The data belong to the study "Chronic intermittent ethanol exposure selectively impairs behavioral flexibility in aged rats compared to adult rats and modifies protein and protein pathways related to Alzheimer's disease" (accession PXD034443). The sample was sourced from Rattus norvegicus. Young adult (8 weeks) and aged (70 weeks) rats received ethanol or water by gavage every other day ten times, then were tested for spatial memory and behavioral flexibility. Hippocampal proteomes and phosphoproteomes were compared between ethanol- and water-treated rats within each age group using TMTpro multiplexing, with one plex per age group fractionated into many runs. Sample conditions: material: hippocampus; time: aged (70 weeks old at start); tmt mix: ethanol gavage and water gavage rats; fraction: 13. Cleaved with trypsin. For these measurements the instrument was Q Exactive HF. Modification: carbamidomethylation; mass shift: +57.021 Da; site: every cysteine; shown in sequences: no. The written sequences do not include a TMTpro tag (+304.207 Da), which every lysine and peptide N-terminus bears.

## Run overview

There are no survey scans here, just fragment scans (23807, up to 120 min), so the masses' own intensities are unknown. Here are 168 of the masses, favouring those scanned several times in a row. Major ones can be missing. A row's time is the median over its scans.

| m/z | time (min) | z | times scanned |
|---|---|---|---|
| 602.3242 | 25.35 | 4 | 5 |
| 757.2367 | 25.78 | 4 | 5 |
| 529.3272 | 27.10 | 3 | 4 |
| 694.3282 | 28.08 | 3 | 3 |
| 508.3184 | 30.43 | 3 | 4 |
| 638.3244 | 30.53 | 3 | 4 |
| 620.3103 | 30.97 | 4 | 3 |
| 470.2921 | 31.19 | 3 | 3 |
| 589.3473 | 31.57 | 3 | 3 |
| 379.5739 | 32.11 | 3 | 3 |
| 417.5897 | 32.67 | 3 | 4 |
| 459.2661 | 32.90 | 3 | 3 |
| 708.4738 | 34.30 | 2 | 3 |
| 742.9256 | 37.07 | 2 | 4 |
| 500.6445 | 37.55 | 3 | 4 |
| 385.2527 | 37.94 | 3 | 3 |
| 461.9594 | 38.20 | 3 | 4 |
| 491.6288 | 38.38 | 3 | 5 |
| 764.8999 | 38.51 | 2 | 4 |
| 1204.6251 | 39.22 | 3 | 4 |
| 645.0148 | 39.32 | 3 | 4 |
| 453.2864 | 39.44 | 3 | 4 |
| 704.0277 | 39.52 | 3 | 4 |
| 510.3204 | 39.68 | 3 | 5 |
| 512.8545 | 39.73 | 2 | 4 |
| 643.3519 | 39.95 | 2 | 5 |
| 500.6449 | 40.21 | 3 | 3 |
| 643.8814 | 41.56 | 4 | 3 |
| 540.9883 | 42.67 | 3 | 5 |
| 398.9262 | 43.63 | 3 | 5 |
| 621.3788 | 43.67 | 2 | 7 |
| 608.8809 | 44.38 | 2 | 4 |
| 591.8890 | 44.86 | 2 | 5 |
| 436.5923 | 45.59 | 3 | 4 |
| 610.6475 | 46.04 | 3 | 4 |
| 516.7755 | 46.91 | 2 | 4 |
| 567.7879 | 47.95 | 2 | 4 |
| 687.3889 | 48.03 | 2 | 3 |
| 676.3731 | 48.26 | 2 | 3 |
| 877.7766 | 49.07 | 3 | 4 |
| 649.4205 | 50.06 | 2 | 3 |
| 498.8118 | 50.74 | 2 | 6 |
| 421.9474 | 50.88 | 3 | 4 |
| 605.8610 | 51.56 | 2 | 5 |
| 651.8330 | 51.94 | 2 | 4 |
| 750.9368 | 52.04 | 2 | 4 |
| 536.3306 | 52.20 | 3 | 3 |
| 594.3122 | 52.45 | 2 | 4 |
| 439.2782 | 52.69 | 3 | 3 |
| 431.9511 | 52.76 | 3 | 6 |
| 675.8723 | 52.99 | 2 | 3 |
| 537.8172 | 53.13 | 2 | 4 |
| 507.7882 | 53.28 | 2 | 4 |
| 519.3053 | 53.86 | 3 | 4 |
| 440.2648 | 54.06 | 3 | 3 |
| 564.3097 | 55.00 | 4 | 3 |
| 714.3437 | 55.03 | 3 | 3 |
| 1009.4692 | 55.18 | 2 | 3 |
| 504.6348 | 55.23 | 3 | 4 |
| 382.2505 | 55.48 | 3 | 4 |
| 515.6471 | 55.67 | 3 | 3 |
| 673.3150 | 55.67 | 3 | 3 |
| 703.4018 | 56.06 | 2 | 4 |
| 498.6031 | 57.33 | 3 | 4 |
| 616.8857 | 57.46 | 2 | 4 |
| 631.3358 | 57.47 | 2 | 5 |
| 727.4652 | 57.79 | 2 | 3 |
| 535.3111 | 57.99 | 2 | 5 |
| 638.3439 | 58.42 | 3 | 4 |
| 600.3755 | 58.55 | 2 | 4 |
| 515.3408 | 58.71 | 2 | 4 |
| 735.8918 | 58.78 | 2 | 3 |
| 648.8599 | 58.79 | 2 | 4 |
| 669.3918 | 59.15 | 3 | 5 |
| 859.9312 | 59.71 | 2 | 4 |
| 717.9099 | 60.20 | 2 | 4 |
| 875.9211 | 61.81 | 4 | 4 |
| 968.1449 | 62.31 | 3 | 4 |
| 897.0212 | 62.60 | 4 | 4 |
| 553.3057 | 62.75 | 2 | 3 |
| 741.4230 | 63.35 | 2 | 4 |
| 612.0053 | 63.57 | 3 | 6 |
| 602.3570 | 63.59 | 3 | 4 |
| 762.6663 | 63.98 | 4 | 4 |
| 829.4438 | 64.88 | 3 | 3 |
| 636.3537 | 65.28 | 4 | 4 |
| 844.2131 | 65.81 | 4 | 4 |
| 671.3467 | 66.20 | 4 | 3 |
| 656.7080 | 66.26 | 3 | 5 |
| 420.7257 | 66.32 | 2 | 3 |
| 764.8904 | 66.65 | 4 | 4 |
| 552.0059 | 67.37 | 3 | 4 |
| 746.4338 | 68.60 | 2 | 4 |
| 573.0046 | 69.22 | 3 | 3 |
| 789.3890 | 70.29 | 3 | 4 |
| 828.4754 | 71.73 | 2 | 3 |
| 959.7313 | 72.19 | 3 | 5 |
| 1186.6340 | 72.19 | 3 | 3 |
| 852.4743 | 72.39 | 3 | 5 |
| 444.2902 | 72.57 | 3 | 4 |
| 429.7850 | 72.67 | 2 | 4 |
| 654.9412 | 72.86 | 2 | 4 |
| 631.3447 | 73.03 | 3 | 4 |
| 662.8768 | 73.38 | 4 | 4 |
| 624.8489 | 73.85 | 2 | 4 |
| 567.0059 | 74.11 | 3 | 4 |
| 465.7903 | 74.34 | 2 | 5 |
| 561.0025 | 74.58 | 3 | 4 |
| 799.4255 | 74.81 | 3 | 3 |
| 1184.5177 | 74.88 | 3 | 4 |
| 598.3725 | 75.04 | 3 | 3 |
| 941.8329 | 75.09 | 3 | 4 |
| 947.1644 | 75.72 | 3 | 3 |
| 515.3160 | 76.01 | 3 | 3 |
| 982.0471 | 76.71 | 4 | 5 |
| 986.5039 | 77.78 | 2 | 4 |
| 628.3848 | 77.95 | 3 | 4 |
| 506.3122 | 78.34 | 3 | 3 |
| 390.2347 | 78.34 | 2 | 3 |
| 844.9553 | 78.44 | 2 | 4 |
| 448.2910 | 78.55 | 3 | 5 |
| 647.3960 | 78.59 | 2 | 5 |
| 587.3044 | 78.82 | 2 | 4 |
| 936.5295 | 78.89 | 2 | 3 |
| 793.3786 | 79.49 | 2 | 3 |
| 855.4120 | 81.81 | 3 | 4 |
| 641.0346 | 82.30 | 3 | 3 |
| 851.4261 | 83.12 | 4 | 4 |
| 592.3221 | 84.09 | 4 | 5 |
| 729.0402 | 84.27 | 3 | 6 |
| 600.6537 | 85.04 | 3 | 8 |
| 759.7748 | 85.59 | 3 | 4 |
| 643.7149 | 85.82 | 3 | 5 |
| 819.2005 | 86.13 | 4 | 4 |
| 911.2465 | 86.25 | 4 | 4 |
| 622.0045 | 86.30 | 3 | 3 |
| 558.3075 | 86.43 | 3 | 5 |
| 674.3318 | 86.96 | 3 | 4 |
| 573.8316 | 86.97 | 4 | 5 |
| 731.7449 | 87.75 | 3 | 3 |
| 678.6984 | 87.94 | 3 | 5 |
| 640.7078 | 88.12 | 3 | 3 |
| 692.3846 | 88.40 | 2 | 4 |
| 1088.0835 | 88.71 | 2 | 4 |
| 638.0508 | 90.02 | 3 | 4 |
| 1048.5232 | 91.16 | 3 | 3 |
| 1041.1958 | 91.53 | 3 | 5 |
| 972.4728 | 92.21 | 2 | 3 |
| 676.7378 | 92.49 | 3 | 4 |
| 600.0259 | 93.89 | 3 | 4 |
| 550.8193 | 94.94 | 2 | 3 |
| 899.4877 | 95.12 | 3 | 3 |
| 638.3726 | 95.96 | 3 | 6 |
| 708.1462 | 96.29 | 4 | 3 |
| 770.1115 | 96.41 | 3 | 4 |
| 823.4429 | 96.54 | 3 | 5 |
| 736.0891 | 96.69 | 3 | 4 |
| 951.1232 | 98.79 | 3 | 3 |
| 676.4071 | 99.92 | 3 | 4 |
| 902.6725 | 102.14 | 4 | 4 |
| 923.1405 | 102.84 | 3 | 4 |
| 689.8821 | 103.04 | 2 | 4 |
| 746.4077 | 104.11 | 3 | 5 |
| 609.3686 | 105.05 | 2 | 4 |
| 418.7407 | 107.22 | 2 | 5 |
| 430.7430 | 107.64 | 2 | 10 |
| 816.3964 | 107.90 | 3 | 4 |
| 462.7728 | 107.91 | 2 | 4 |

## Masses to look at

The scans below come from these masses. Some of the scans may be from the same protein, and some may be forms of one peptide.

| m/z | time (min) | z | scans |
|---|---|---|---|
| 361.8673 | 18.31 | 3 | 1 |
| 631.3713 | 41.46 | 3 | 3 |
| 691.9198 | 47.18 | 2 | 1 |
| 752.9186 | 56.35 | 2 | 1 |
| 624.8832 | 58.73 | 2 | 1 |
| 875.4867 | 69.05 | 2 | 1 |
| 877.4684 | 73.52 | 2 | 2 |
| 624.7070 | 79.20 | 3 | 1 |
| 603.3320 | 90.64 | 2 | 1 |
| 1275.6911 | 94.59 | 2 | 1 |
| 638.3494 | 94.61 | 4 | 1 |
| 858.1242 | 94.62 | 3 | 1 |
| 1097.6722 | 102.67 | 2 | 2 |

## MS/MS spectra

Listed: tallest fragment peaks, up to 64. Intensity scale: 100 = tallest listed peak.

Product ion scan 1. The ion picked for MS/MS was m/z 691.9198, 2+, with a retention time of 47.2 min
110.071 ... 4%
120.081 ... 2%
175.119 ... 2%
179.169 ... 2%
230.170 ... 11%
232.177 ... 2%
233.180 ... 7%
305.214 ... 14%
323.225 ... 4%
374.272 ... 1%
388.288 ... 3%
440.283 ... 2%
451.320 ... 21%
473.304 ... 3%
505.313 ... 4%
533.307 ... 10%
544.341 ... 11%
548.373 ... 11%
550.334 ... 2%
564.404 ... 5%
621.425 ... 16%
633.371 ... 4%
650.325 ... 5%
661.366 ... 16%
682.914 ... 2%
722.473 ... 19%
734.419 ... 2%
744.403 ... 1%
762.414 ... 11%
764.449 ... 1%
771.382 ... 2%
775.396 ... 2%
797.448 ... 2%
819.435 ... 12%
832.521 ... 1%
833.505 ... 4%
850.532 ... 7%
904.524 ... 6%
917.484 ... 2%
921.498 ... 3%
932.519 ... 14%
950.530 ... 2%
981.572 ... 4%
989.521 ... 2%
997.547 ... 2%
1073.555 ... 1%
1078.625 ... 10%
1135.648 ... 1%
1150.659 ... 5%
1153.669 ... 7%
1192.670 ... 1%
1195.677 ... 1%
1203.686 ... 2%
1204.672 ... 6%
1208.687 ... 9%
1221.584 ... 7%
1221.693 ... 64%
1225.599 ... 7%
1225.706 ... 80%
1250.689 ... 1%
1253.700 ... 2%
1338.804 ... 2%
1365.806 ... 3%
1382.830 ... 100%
Sequences that fit:
1. PMQTGIK: 99%
Source protein: ATP synthase F(1) complex subunit alpha, mitochondrial (Atp5f1a, P15999)
Peak labels: 451.320 is y1, 564.404 is y2, 621.425 is y3, 722.473 is y4, 850.532 is y5, 981.572 is y6, 533.307 is b2, 661.366 is b3, 762.414 is b4, 819.435 is b5, 932.519 is b6, 832.521 is y5-H2O, 833.505 is y5-NH3, 744.403 is b4-H2O, 374.272 is a1, 505.313 is a2, 633.371 is a3, 734.419 is a4, 904.524 is a6, 682.914 is precursor-H2O^2, 1382.830 is precursor, 305.214 is cleaved tag

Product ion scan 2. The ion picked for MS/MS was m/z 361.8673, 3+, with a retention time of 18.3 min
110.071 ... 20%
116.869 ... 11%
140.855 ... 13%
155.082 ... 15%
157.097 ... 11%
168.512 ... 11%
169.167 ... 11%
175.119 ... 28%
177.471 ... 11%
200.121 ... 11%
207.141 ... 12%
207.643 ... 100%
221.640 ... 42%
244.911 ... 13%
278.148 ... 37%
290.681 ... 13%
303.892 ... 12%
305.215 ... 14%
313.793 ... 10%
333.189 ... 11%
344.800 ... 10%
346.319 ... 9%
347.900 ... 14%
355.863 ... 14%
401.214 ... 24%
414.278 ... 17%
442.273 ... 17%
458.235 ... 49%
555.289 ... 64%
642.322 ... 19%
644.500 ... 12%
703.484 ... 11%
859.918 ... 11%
Sequences that fit:
1. HSPGPER: 98%
Source protein: CAP-Gly domain-containing linker protein 2 (Clip2, O55156)
Peak labels: 175.119 is y1, 401.214 is y3, 458.235 is y4, 555.289 is y5, 278.148 is y5^2, 642.322 is y6, 442.273 is b1, 221.640 is b1^2, 333.189 is b4-H2O^2, 414.278 is a1, 355.863 is precursor-H2O^3, 155.082 is internal PG, 110.071 is immonium H, 305.215 is cleaved tag

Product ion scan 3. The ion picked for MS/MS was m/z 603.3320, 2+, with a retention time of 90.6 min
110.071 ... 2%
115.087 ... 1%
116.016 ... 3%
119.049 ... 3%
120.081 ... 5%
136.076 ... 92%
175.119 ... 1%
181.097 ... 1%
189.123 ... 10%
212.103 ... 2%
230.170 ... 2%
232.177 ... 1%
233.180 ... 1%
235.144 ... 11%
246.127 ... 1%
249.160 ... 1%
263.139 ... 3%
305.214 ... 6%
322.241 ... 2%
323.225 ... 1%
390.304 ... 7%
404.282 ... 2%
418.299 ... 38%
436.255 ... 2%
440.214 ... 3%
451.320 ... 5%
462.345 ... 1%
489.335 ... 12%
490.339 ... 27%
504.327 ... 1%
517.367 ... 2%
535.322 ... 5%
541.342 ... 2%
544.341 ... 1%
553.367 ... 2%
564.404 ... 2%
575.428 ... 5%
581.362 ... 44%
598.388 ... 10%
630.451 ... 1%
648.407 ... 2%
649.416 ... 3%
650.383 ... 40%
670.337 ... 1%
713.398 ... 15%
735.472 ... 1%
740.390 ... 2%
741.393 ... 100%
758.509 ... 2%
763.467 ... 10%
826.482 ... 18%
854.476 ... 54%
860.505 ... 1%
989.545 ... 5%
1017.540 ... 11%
Sequences that fit:
1. LYCIYVA: 85%
Source protein: ATP synthase F(1) complex subunit alpha, mitochondrial (Atp5f1a, P15999)
Peak labels: 189.123 is y2, 418.299 is b1, 581.362 is b2, 741.393 is b3, 854.476 is b4, 1017.540 is b5, 390.304 is a1, 553.367 is a2, 713.398 is a3, 826.482 is a4, 989.545 is a5, 235.144 is internal YV-CO, 263.139 is internal YV, 136.076 is immonium Y, 305.214 is cleaved tag

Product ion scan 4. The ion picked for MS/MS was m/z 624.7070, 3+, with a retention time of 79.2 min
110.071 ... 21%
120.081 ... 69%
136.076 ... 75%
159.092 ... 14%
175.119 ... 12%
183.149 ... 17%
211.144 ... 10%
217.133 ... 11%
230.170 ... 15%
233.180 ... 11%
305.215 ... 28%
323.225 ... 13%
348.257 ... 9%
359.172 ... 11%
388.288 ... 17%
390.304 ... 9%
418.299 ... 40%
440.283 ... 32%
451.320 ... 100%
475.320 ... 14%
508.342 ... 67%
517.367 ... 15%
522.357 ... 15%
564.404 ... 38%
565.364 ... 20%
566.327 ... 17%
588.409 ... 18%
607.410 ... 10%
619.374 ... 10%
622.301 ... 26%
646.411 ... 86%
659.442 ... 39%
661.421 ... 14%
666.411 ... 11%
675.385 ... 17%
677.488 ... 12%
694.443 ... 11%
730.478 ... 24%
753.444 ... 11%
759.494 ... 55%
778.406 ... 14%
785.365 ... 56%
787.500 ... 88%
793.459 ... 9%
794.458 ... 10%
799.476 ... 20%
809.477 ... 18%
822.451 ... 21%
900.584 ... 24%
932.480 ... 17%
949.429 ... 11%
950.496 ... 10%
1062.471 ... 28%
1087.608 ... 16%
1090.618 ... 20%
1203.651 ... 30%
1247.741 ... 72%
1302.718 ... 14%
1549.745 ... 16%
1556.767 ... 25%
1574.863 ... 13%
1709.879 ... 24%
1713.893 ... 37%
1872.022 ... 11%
Sequences that fit:
1. AVLAAGLYDSVGK: 99%
Source protein: ATP-dependent RNA helicase DHX29 (Dhx29, D3ZHW0)
Peak labels: 451.320 is y1, 508.342 is y2, 607.410 is y3, 694.443 is y4, 809.477 is y5, 475.320 is b2, 588.409 is b3, 659.442 is b4, 730.478 is b5, 787.500 is b6, 900.584 is b7, 348.257 is a1, 136.076 is immonium Y, 305.215 is cleaved tag

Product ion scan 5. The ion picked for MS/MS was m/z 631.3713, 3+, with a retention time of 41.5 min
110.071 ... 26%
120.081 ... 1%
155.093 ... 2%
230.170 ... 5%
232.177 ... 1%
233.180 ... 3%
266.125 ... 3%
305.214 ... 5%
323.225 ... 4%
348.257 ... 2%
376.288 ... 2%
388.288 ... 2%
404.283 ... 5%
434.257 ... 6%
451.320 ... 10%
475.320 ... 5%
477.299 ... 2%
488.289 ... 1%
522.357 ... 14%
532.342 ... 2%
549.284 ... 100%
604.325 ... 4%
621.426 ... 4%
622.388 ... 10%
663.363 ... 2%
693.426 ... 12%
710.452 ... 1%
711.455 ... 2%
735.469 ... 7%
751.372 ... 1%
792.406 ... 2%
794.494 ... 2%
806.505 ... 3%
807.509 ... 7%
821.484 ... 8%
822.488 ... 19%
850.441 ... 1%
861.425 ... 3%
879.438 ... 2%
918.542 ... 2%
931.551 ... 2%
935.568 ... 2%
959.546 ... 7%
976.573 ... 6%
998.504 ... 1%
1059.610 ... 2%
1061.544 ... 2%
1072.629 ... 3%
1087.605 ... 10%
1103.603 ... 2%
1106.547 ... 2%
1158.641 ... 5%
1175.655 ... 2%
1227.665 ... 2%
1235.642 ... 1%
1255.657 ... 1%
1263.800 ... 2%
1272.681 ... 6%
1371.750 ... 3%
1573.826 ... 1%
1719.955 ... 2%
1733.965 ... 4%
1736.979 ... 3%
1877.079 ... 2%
Sequences that fit:
1. VAFAQHQANVAK: 99%
Source protein: Chloride channel CLIC-like protein 1 (Clcc1, Q9WU61)
Peak labels: 451.320 is y1, 522.357 is y2, 621.426 is y3, 735.469 is y4, 806.505 is y5, 404.283 is b1, 475.320 is b2, 622.388 is b3, 693.426 is b4, 821.484 is b5, 376.288 is a1, 110.071 is immonium H, 120.081 is immonium F, 305.214 is cleaved tag

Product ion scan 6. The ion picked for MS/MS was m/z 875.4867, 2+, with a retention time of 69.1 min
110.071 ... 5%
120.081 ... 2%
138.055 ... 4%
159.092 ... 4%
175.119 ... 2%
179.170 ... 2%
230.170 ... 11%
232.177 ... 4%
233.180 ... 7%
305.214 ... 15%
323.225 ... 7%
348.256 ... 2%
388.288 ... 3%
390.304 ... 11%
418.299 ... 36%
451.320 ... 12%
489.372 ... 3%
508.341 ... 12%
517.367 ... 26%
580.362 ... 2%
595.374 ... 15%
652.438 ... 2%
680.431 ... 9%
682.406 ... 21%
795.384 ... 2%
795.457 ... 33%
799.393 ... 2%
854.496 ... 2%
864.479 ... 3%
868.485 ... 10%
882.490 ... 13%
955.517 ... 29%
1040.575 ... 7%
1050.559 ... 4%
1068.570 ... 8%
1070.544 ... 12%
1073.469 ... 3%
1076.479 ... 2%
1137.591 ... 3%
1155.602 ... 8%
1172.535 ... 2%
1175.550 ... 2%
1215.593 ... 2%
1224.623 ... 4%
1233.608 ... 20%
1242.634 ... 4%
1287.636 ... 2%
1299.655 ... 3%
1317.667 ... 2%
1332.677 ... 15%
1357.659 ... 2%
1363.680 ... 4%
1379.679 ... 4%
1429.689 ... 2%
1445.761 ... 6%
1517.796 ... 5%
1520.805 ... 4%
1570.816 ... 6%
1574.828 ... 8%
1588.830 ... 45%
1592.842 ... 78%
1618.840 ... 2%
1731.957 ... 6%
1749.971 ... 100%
Sequences that fit:
1. LVYDSWSSGK: 99%
Source protein: Ketimine reductase mu-crystallin (Crym, Q9QYU4)
Peak labels: 451.320 is y1, 508.341 is y2, 595.374 is y3, 682.406 is y4, 868.485 is y5, 955.517 is y6, 1070.544 is y7, 1233.608 is y8, 1332.677 is y9, 418.299 is b1, 517.367 is b2, 680.431 is b3, 795.457 is b4, 882.490 is b5, 1068.570 is b6, 1155.602 is b7, 1242.634 is b8, 1299.655 is b9, 1215.593 is y8-H2O, 864.479 is b5-H2O, 1050.559 is b6-H2O, 1137.591 is b7-H2O, 1224.623 is b8-H2O, 390.304 is a1, 489.372 is a2, 652.438 is a3, 854.496 is a5, 1040.575 is a6, 1749.971 is precursor, 159.092 is immonium W, 305.214 is cleaved tag

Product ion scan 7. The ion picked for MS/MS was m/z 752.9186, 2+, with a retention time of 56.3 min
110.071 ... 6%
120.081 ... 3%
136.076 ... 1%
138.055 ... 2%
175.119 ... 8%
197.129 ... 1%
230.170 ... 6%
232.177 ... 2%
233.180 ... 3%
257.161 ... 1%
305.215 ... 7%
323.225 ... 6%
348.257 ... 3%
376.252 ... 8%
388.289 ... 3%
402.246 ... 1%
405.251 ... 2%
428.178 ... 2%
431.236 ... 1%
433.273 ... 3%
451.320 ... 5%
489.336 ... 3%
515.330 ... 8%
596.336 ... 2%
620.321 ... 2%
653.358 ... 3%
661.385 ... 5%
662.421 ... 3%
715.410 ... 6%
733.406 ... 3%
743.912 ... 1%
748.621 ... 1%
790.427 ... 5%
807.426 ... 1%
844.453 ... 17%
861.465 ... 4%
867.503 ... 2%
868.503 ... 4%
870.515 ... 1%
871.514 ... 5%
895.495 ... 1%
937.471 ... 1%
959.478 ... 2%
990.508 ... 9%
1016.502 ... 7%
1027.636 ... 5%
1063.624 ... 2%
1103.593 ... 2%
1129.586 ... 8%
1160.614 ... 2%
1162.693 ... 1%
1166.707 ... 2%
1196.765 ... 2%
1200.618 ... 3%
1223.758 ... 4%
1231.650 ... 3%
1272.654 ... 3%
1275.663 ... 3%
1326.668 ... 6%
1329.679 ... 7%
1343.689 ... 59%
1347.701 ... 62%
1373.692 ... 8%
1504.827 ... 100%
Sequences that fit:
1. ALGDEAELGAVR: 99%
Source protein: Mas-related G-protein coupled receptor member E (Mrgpre, Q7TN40)
Peak labels: 175.119 is y1, 402.246 is y4, 515.330 is y5, 715.410 is y7, 844.453 is y8, 959.478 is y9, 1016.502 is y10, 1129.586 is y11, 376.252 is b1, 489.336 is b2, 661.385 is b4, 790.427 is b5, 861.465 is b6, 990.508 is b7, 1103.593 is b8, 1160.614 is b9, 1231.650 is b10, 257.161 is y2-NH3, 348.257 is a1, 743.912 is precursor-H2O^2, 1504.827 is precursor, 305.215 is cleaved tag

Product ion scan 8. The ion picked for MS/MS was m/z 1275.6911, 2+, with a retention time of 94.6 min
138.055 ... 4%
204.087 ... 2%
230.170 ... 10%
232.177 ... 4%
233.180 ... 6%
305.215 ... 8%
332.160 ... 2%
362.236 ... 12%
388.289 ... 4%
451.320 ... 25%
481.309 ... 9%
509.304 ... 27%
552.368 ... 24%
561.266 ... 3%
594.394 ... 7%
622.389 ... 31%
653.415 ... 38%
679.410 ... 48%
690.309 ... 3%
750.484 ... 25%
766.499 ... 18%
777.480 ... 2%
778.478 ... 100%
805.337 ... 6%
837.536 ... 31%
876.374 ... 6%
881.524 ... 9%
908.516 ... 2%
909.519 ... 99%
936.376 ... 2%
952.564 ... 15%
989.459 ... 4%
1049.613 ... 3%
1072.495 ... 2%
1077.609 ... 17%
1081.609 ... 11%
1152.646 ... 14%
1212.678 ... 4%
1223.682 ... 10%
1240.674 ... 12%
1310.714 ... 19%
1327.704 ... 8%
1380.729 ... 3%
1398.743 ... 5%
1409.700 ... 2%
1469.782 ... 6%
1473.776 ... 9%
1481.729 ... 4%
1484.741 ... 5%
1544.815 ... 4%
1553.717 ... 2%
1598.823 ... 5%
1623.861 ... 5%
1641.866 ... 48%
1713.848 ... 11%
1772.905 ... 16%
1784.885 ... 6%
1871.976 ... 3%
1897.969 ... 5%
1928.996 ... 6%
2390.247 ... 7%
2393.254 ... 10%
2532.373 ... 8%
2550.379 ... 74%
Sequences that fit:
1. GFLGVMPAYSAAEDALTTK: 99%
Source protein: Ketimine reductase mu-crystallin (Crym, Q9QYU4)
Peak labels: 451.320 is y1, 552.368 is y2, 653.415 is y3, 766.499 is y4, 837.536 is y5, 952.564 is y6, 1081.609 is y7, 1152.646 is y8, 1223.682 is y9, 1310.714 is y10, 1473.776 is y11, 1544.815 is y12, 1641.866 is y13, 1772.905 is y14, 1871.976 is y15, 1928.996 is y16, 362.236 is b1, 509.304 is b2, 622.389 is b3, 679.410 is b4, 778.478 is b5, 909.519 is b6, 1077.609 is b8, 1240.674 is b9, 1327.704 is b10, 1398.743 is b11, 1469.782 is b12, 1598.823 is b13, 1713.848 is b14, 1784.885 is b15, 1897.969 is b16, 1623.861 is y13-H2O, 1380.729 is b11-H2O, 481.309 is a2, 594.394 is a3, 750.484 is a5, 881.524 is a6, 1049.613 is a8, 1212.678 is a9, 2550.379 is precursor, 332.160 is internal PAY, 561.266 is internal PAYSAA, 305.215 is cleaved tag

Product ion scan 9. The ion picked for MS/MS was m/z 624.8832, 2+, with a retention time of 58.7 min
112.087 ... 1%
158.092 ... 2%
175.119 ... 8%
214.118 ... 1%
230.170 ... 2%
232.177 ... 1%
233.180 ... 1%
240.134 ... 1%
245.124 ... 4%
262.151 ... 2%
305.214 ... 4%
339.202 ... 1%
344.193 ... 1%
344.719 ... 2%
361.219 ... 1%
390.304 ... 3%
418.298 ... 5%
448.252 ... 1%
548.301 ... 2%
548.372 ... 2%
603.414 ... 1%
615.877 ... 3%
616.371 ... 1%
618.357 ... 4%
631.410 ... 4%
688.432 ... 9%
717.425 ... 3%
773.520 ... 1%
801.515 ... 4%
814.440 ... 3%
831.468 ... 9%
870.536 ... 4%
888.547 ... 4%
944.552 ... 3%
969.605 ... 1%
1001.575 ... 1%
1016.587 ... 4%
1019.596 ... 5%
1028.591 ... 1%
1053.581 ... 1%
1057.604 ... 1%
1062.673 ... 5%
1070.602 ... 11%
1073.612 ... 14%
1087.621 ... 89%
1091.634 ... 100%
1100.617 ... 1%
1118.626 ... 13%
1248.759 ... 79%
Sequences that fit:
1. INVGLSVSR: 99%
Source protein: ATP synthase F(1) complex subunit alpha, mitochondrial (Atp5f1a, P15999)
Peak labels: 175.119 is y1, 262.151 is y2, 361.219 is y3, 448.252 is y4, 618.357 is y6, 717.425 is y7, 831.468 is y8, 418.298 is b1, 631.410 is b3, 688.432 is b4, 801.515 is b5, 888.547 is b6, 158.092 is y1-NH3, 245.124 is y2-NH3, 344.193 is y3-NH3, 814.440 is y8-NH3, 870.536 is b6-H2O, 969.605 is b7-H2O, 390.304 is a1, 603.414 is a3, 773.520 is a5, 615.877 is precursor-H2O^2, 616.371 is precursor-NH3^2, 1248.759 is precursor, 112.087 is immonium R-NH3, 305.214 is cleaved tag

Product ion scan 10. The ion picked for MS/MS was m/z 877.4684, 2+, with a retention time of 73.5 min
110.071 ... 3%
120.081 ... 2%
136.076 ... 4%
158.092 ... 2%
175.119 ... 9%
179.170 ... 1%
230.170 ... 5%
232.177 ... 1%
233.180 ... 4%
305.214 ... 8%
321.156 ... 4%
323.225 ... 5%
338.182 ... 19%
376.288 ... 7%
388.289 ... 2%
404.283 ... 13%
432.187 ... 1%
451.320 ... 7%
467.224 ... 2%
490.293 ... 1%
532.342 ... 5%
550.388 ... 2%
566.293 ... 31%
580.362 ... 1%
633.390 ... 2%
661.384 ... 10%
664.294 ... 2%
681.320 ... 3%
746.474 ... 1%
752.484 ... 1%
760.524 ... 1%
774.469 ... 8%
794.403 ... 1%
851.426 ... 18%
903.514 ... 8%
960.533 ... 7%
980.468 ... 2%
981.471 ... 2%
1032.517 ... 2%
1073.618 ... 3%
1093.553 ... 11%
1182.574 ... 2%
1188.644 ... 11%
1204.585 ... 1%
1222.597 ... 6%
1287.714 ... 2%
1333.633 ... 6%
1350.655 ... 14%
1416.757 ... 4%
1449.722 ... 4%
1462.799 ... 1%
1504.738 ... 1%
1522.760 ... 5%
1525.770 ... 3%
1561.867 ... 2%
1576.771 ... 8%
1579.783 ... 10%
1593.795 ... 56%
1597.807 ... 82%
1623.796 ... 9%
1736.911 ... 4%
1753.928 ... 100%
Sequences that fit:
1. VQELEGLDVEYR: 99%
Source protein: CAP-Gly domain-containing linker protein 2 (Clip2, O55156)
Peak labels: 175.119 is y1, 338.182 is y2, 467.224 is y3, 566.293 is y4, 681.320 is y5, 794.403 is y6, 851.426 is y7, 980.468 is y8, 1093.553 is y9, 1222.597 is y10, 1350.655 is y11, 404.283 is b1, 532.342 is b2, 661.384 is b3, 774.469 is b4, 903.514 is b5, 960.533 is b6, 1073.618 is b7, 1188.644 is b8, 1287.714 is b9, 1416.757 is b10, 158.092 is y1-NH3, 321.156 is y2-NH3, 664.294 is y5-NH3, 1204.585 is y10-H2O, 1333.633 is y11-NH3, 376.288 is a1, 633.390 is a3, 746.474 is a4, 1753.928 is precursor, 136.076 is immonium Y, 305.214 is cleaved tag, 981.471 is y8 iso1

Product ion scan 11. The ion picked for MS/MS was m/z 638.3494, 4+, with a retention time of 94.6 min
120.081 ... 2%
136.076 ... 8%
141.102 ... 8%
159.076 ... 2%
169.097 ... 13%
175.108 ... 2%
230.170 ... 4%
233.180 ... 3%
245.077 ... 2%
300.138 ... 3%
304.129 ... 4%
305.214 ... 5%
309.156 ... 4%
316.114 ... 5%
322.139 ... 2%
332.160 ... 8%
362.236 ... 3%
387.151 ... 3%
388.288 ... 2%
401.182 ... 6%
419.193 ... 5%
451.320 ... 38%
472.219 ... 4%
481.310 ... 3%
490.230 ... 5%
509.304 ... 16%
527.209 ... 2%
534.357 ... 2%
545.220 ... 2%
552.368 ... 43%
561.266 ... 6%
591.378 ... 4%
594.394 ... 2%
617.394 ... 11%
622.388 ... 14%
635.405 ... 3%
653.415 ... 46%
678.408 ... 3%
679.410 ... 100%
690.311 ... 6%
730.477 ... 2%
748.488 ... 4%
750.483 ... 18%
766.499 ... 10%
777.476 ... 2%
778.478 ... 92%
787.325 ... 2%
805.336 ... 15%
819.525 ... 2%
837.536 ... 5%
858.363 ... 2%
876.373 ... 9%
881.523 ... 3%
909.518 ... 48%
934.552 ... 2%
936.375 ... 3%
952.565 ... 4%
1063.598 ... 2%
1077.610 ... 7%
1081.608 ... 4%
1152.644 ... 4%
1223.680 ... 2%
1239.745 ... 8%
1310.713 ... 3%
The same neutral mass as scan 8, in a different charge state and at about the same time. Shared peaks include scan 8's y3, y4, y5, y6, y7, y8, y9 and y10.
Sequences that fit:
1. GFLGVMPAYSAAEDALTTK: 99%
Source protein: Ketimine reductase mu-crystallin (Crym, Q9QYU4)
Peak labels: 451.320 is y1, 552.368 is y2, 653.415 is y3, 766.499 is y4, 837.536 is y5, 952.565 is y6, 1081.608 is y7, 1152.644 is y8, 1223.680 is y9, 1310.713 is y10, 362.236 is b1, 509.304 is b2, 622.388 is b3, 679.410 is b4, 778.478 is b5, 909.518 is b6, 1077.610 is b8, 534.357 is y2-H2O, 635.405 is y3-H2O, 748.488 is y4-H2O, 819.525 is y5-H2O, 934.552 is y6-H2O, 1063.598 is y7-H2O, 481.310 is a2, 594.394 is a3, 750.483 is a5, 881.523 is a6, 141.102 is internal PA-CO, 159.076 is internal SA, 169.097 is internal PA, 245.077 is internal ED, 300.138 is internal MPA, 304.129 is internal AYS-H2O, 316.114 is internal AED, 322.139 is internal AYS, 332.160 is internal PAY, 387.151 is internal AAED, 419.193 is internal PAYS, 490.230 is internal PAYSA, 561.266 is internal PAYSAA, 120.081 is immonium F, 136.076 is immonium Y, 305.214 is cleaved tag

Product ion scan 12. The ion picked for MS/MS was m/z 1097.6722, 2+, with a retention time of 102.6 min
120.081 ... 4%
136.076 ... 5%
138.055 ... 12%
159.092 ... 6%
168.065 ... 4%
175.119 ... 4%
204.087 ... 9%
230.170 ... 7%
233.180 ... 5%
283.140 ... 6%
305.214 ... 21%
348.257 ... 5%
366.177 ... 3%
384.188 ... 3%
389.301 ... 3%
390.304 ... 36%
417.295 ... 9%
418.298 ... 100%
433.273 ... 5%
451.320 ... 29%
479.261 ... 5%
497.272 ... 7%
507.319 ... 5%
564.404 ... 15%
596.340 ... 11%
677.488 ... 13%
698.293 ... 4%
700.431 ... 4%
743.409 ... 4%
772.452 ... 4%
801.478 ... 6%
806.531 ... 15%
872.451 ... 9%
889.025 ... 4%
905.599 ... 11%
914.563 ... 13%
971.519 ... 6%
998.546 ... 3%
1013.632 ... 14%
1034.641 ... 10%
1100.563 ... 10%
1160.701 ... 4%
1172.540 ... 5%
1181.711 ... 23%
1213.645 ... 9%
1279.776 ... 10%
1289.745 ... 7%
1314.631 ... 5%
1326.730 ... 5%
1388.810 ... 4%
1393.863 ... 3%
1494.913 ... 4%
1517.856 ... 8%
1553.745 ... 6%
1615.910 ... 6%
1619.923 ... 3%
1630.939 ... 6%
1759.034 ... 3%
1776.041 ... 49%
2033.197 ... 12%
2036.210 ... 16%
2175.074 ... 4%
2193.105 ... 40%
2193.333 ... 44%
Sequences that fit:
1. IPGGATLVFEVELLK: 99%
Source protein: peptidylprolyl isomerase (Fkbp2, D3ZZR9)
Peak labels: 451.320 is y1, 564.404 is y2, 677.488 is y3, 806.531 is y4, 905.599 is y5, 1034.641 is y6, 1181.711 is y7, 1393.863 is y9, 1494.913 is y10, 889.025 is y14^2, 418.298 is b1, 700.431 is b5, 801.478 is b6, 914.563 is b7, 1013.632 is b8, 1160.701 is b9, 1289.745 is b10, 1388.810 is b11, 1517.856 is b12, 1630.939 is b13, 1759.034 is y14-H2O, 390.304 is a1, 283.140 is internal PGGA, 384.188 is internal PGGAT, 497.272 is internal PGGATL, 120.081 is immonium F, 305.214 is cleaved tag

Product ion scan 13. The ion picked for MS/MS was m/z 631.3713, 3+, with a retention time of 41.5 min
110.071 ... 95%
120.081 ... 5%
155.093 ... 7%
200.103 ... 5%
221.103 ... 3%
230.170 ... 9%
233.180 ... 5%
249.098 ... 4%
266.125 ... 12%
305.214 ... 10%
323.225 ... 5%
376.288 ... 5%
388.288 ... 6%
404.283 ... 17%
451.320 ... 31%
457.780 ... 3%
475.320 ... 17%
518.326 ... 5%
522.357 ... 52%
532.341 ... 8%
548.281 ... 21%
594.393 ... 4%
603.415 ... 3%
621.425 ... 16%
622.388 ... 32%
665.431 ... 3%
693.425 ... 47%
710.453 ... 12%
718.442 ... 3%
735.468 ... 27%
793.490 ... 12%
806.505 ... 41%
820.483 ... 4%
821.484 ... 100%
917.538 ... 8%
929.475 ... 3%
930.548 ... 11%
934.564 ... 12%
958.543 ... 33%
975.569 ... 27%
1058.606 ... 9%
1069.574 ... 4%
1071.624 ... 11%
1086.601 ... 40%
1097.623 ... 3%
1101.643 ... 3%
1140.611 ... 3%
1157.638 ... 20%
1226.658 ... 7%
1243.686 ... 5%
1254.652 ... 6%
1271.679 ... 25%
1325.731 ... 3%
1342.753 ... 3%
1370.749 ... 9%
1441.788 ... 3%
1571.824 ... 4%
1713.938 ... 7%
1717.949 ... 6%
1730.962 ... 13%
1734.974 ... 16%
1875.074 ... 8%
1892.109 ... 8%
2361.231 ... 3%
The same precursor as scan 5 and at about the same time. The peaks in common include scan 5's b3, b4, b5, y1, y2, y3, y4 and y5.
Sequences that fit:
1. VAFAQHQANVAK: 99%
Source protein: Chloride channel CLIC-like protein 1 (Clcc1, Q9WU61)
Peak labels: 451.320 is y1, 522.357 is y2, 621.425 is y3, 735.468 is y4, 806.505 is y5, 934.564 is y6, 1071.624 is y7, 404.283 is b1, 475.320 is b2, 622.388 is b3, 693.425 is b4, 821.484 is b5, 958.543 is b6, 1086.601 is b7, 1157.638 is b8, 1271.679 is b9, 1370.749 is b10, 1441.788 is b11, 603.415 is y3-H2O, 718.442 is y4-NH3, 917.538 is y6-NH3, 1069.574 is b7-NH3, 1140.611 is b8-NH3, 1254.652 is b9-NH3, 376.288 is a1, 594.393 is a3, 665.431 is a4, 793.490 is a5, 930.548 is a6, 1058.606 is a7, 1243.686 is a9, 1342.753 is a10, 1892.109 is precursor, 200.103 is internal AQ, 266.125 is internal QH, 110.071 is immonium H, 120.081 is immonium F, 305.214 is cleaved tag

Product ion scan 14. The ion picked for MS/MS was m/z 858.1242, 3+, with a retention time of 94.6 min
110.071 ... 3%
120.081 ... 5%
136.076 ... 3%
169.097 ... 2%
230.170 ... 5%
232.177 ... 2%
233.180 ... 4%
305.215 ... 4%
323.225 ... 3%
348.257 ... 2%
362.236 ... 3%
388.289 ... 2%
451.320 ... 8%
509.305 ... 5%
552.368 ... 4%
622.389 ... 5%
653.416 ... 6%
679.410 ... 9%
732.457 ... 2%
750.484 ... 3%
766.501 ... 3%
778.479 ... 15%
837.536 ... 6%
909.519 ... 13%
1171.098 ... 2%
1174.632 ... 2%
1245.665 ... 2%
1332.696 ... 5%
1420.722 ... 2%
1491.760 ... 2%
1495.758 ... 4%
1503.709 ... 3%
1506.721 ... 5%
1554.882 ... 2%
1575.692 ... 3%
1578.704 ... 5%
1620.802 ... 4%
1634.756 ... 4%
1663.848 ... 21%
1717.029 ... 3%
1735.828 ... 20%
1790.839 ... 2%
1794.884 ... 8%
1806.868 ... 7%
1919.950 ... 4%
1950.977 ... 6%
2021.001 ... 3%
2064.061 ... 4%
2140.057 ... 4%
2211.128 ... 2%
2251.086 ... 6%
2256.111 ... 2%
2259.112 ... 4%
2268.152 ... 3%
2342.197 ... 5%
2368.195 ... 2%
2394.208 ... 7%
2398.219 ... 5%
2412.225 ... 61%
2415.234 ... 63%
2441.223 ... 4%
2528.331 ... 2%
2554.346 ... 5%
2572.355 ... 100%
Relative to scan 11, this peptide measures about 21.98 Da heavier. Recurring here: scan 11's b4, b5, b6, y1, y2, y3, y4 and y5. Shifted by that mass: that scan's y8 to 1174.632, y9 to 1245.665, y10 to 1332.696.
Sequences that fit:
1. GFLGVMPAYSAAEDALTTK, carrying a sodium ion in place of a proton (+21.982 Da) at an undetermined site: 90%
Source protein: Ketimine reductase mu-crystallin (Crym, Q9QYU4)
Peak labels: 451.320 is y1, 552.368 is y2, 653.416 is y3, 766.501 is y4, 837.536 is y5, 1174.632 is y8, 1245.665 is y9, 1332.696 is y10, 1495.758 is y11, 1663.848 is y13, 1794.884 is y14, 1950.977 is y16, 2064.061 is y17, 2211.128 is y18, 362.236 is b1, 509.305 is b2, 622.389 is b3, 679.410 is b4, 778.479 is b5, 909.519 is b6, 1620.802 is b13, 1735.828 is b14, 1806.868 is b15, 1919.950 is b16, 2021.001 is b17, 750.484 is a5, 2572.355 is precursor, 120.081 is immonium F, 136.076 is immonium Y, 305.215 is cleaved tag

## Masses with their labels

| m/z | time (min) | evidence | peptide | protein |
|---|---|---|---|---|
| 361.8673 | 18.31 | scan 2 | HSPGPER | Clip2 |
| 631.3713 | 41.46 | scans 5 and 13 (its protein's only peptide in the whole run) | VAFAQHQANVAK | Clcc1 (rests on one peptide) |
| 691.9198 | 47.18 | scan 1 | PMQTGIK | Atp5f1a |
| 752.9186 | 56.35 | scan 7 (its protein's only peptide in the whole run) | ALGDEAELGAVR | Mrgpre (rests on one peptide) |
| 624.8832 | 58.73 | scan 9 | INVGLSVSR | Atp5f1a |
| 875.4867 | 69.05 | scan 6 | LVYDSWSSGK | Crym |
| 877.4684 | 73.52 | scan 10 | VQELEGLDVEYR | Clip2 |
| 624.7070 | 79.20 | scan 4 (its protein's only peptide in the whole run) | AVLAAGLYDSVGK | Dhx29 (rests on one peptide) |
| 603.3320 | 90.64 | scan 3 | LYCIYVA | Atp5f1a |
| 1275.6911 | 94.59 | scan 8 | GFLGVMPAYSAAEDALTTK | Crym |
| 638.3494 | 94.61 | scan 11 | GFLGVMPAYSAAEDALTTK | Crym |
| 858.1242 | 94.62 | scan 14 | GFLGVMPAYSAAEDALTTK, carrying a sodium ion in place of a proton (+21.982 Da) at an undetermined site | Crym |
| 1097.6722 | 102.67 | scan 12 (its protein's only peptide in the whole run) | IPGGATLVFEVELLK | Fkbp2 (rests on one peptide) |

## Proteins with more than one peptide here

- Scans 1, 3 and 9: 3 peptides of ATP synthase F(1) complex subunit alpha, mitochondrial (Atp5f1a, P15999). These scans cover residues 188-194, 242-248 and 408-416 of its 553 residues.
- Scans 2 and 10: 2 peptides of CAP-Gly domain-containing linker protein 2 (Clip2, O55156). These scans cover residues 732-743 and 922-928 of its 1046 residues.
- Scans 6, 8, 11 and 14: 2 peptides of Ketimine reductase mu-crystallin (Crym, Q9QYU4). These scans cover residues 57-75 and 304-313 of its 313 residues.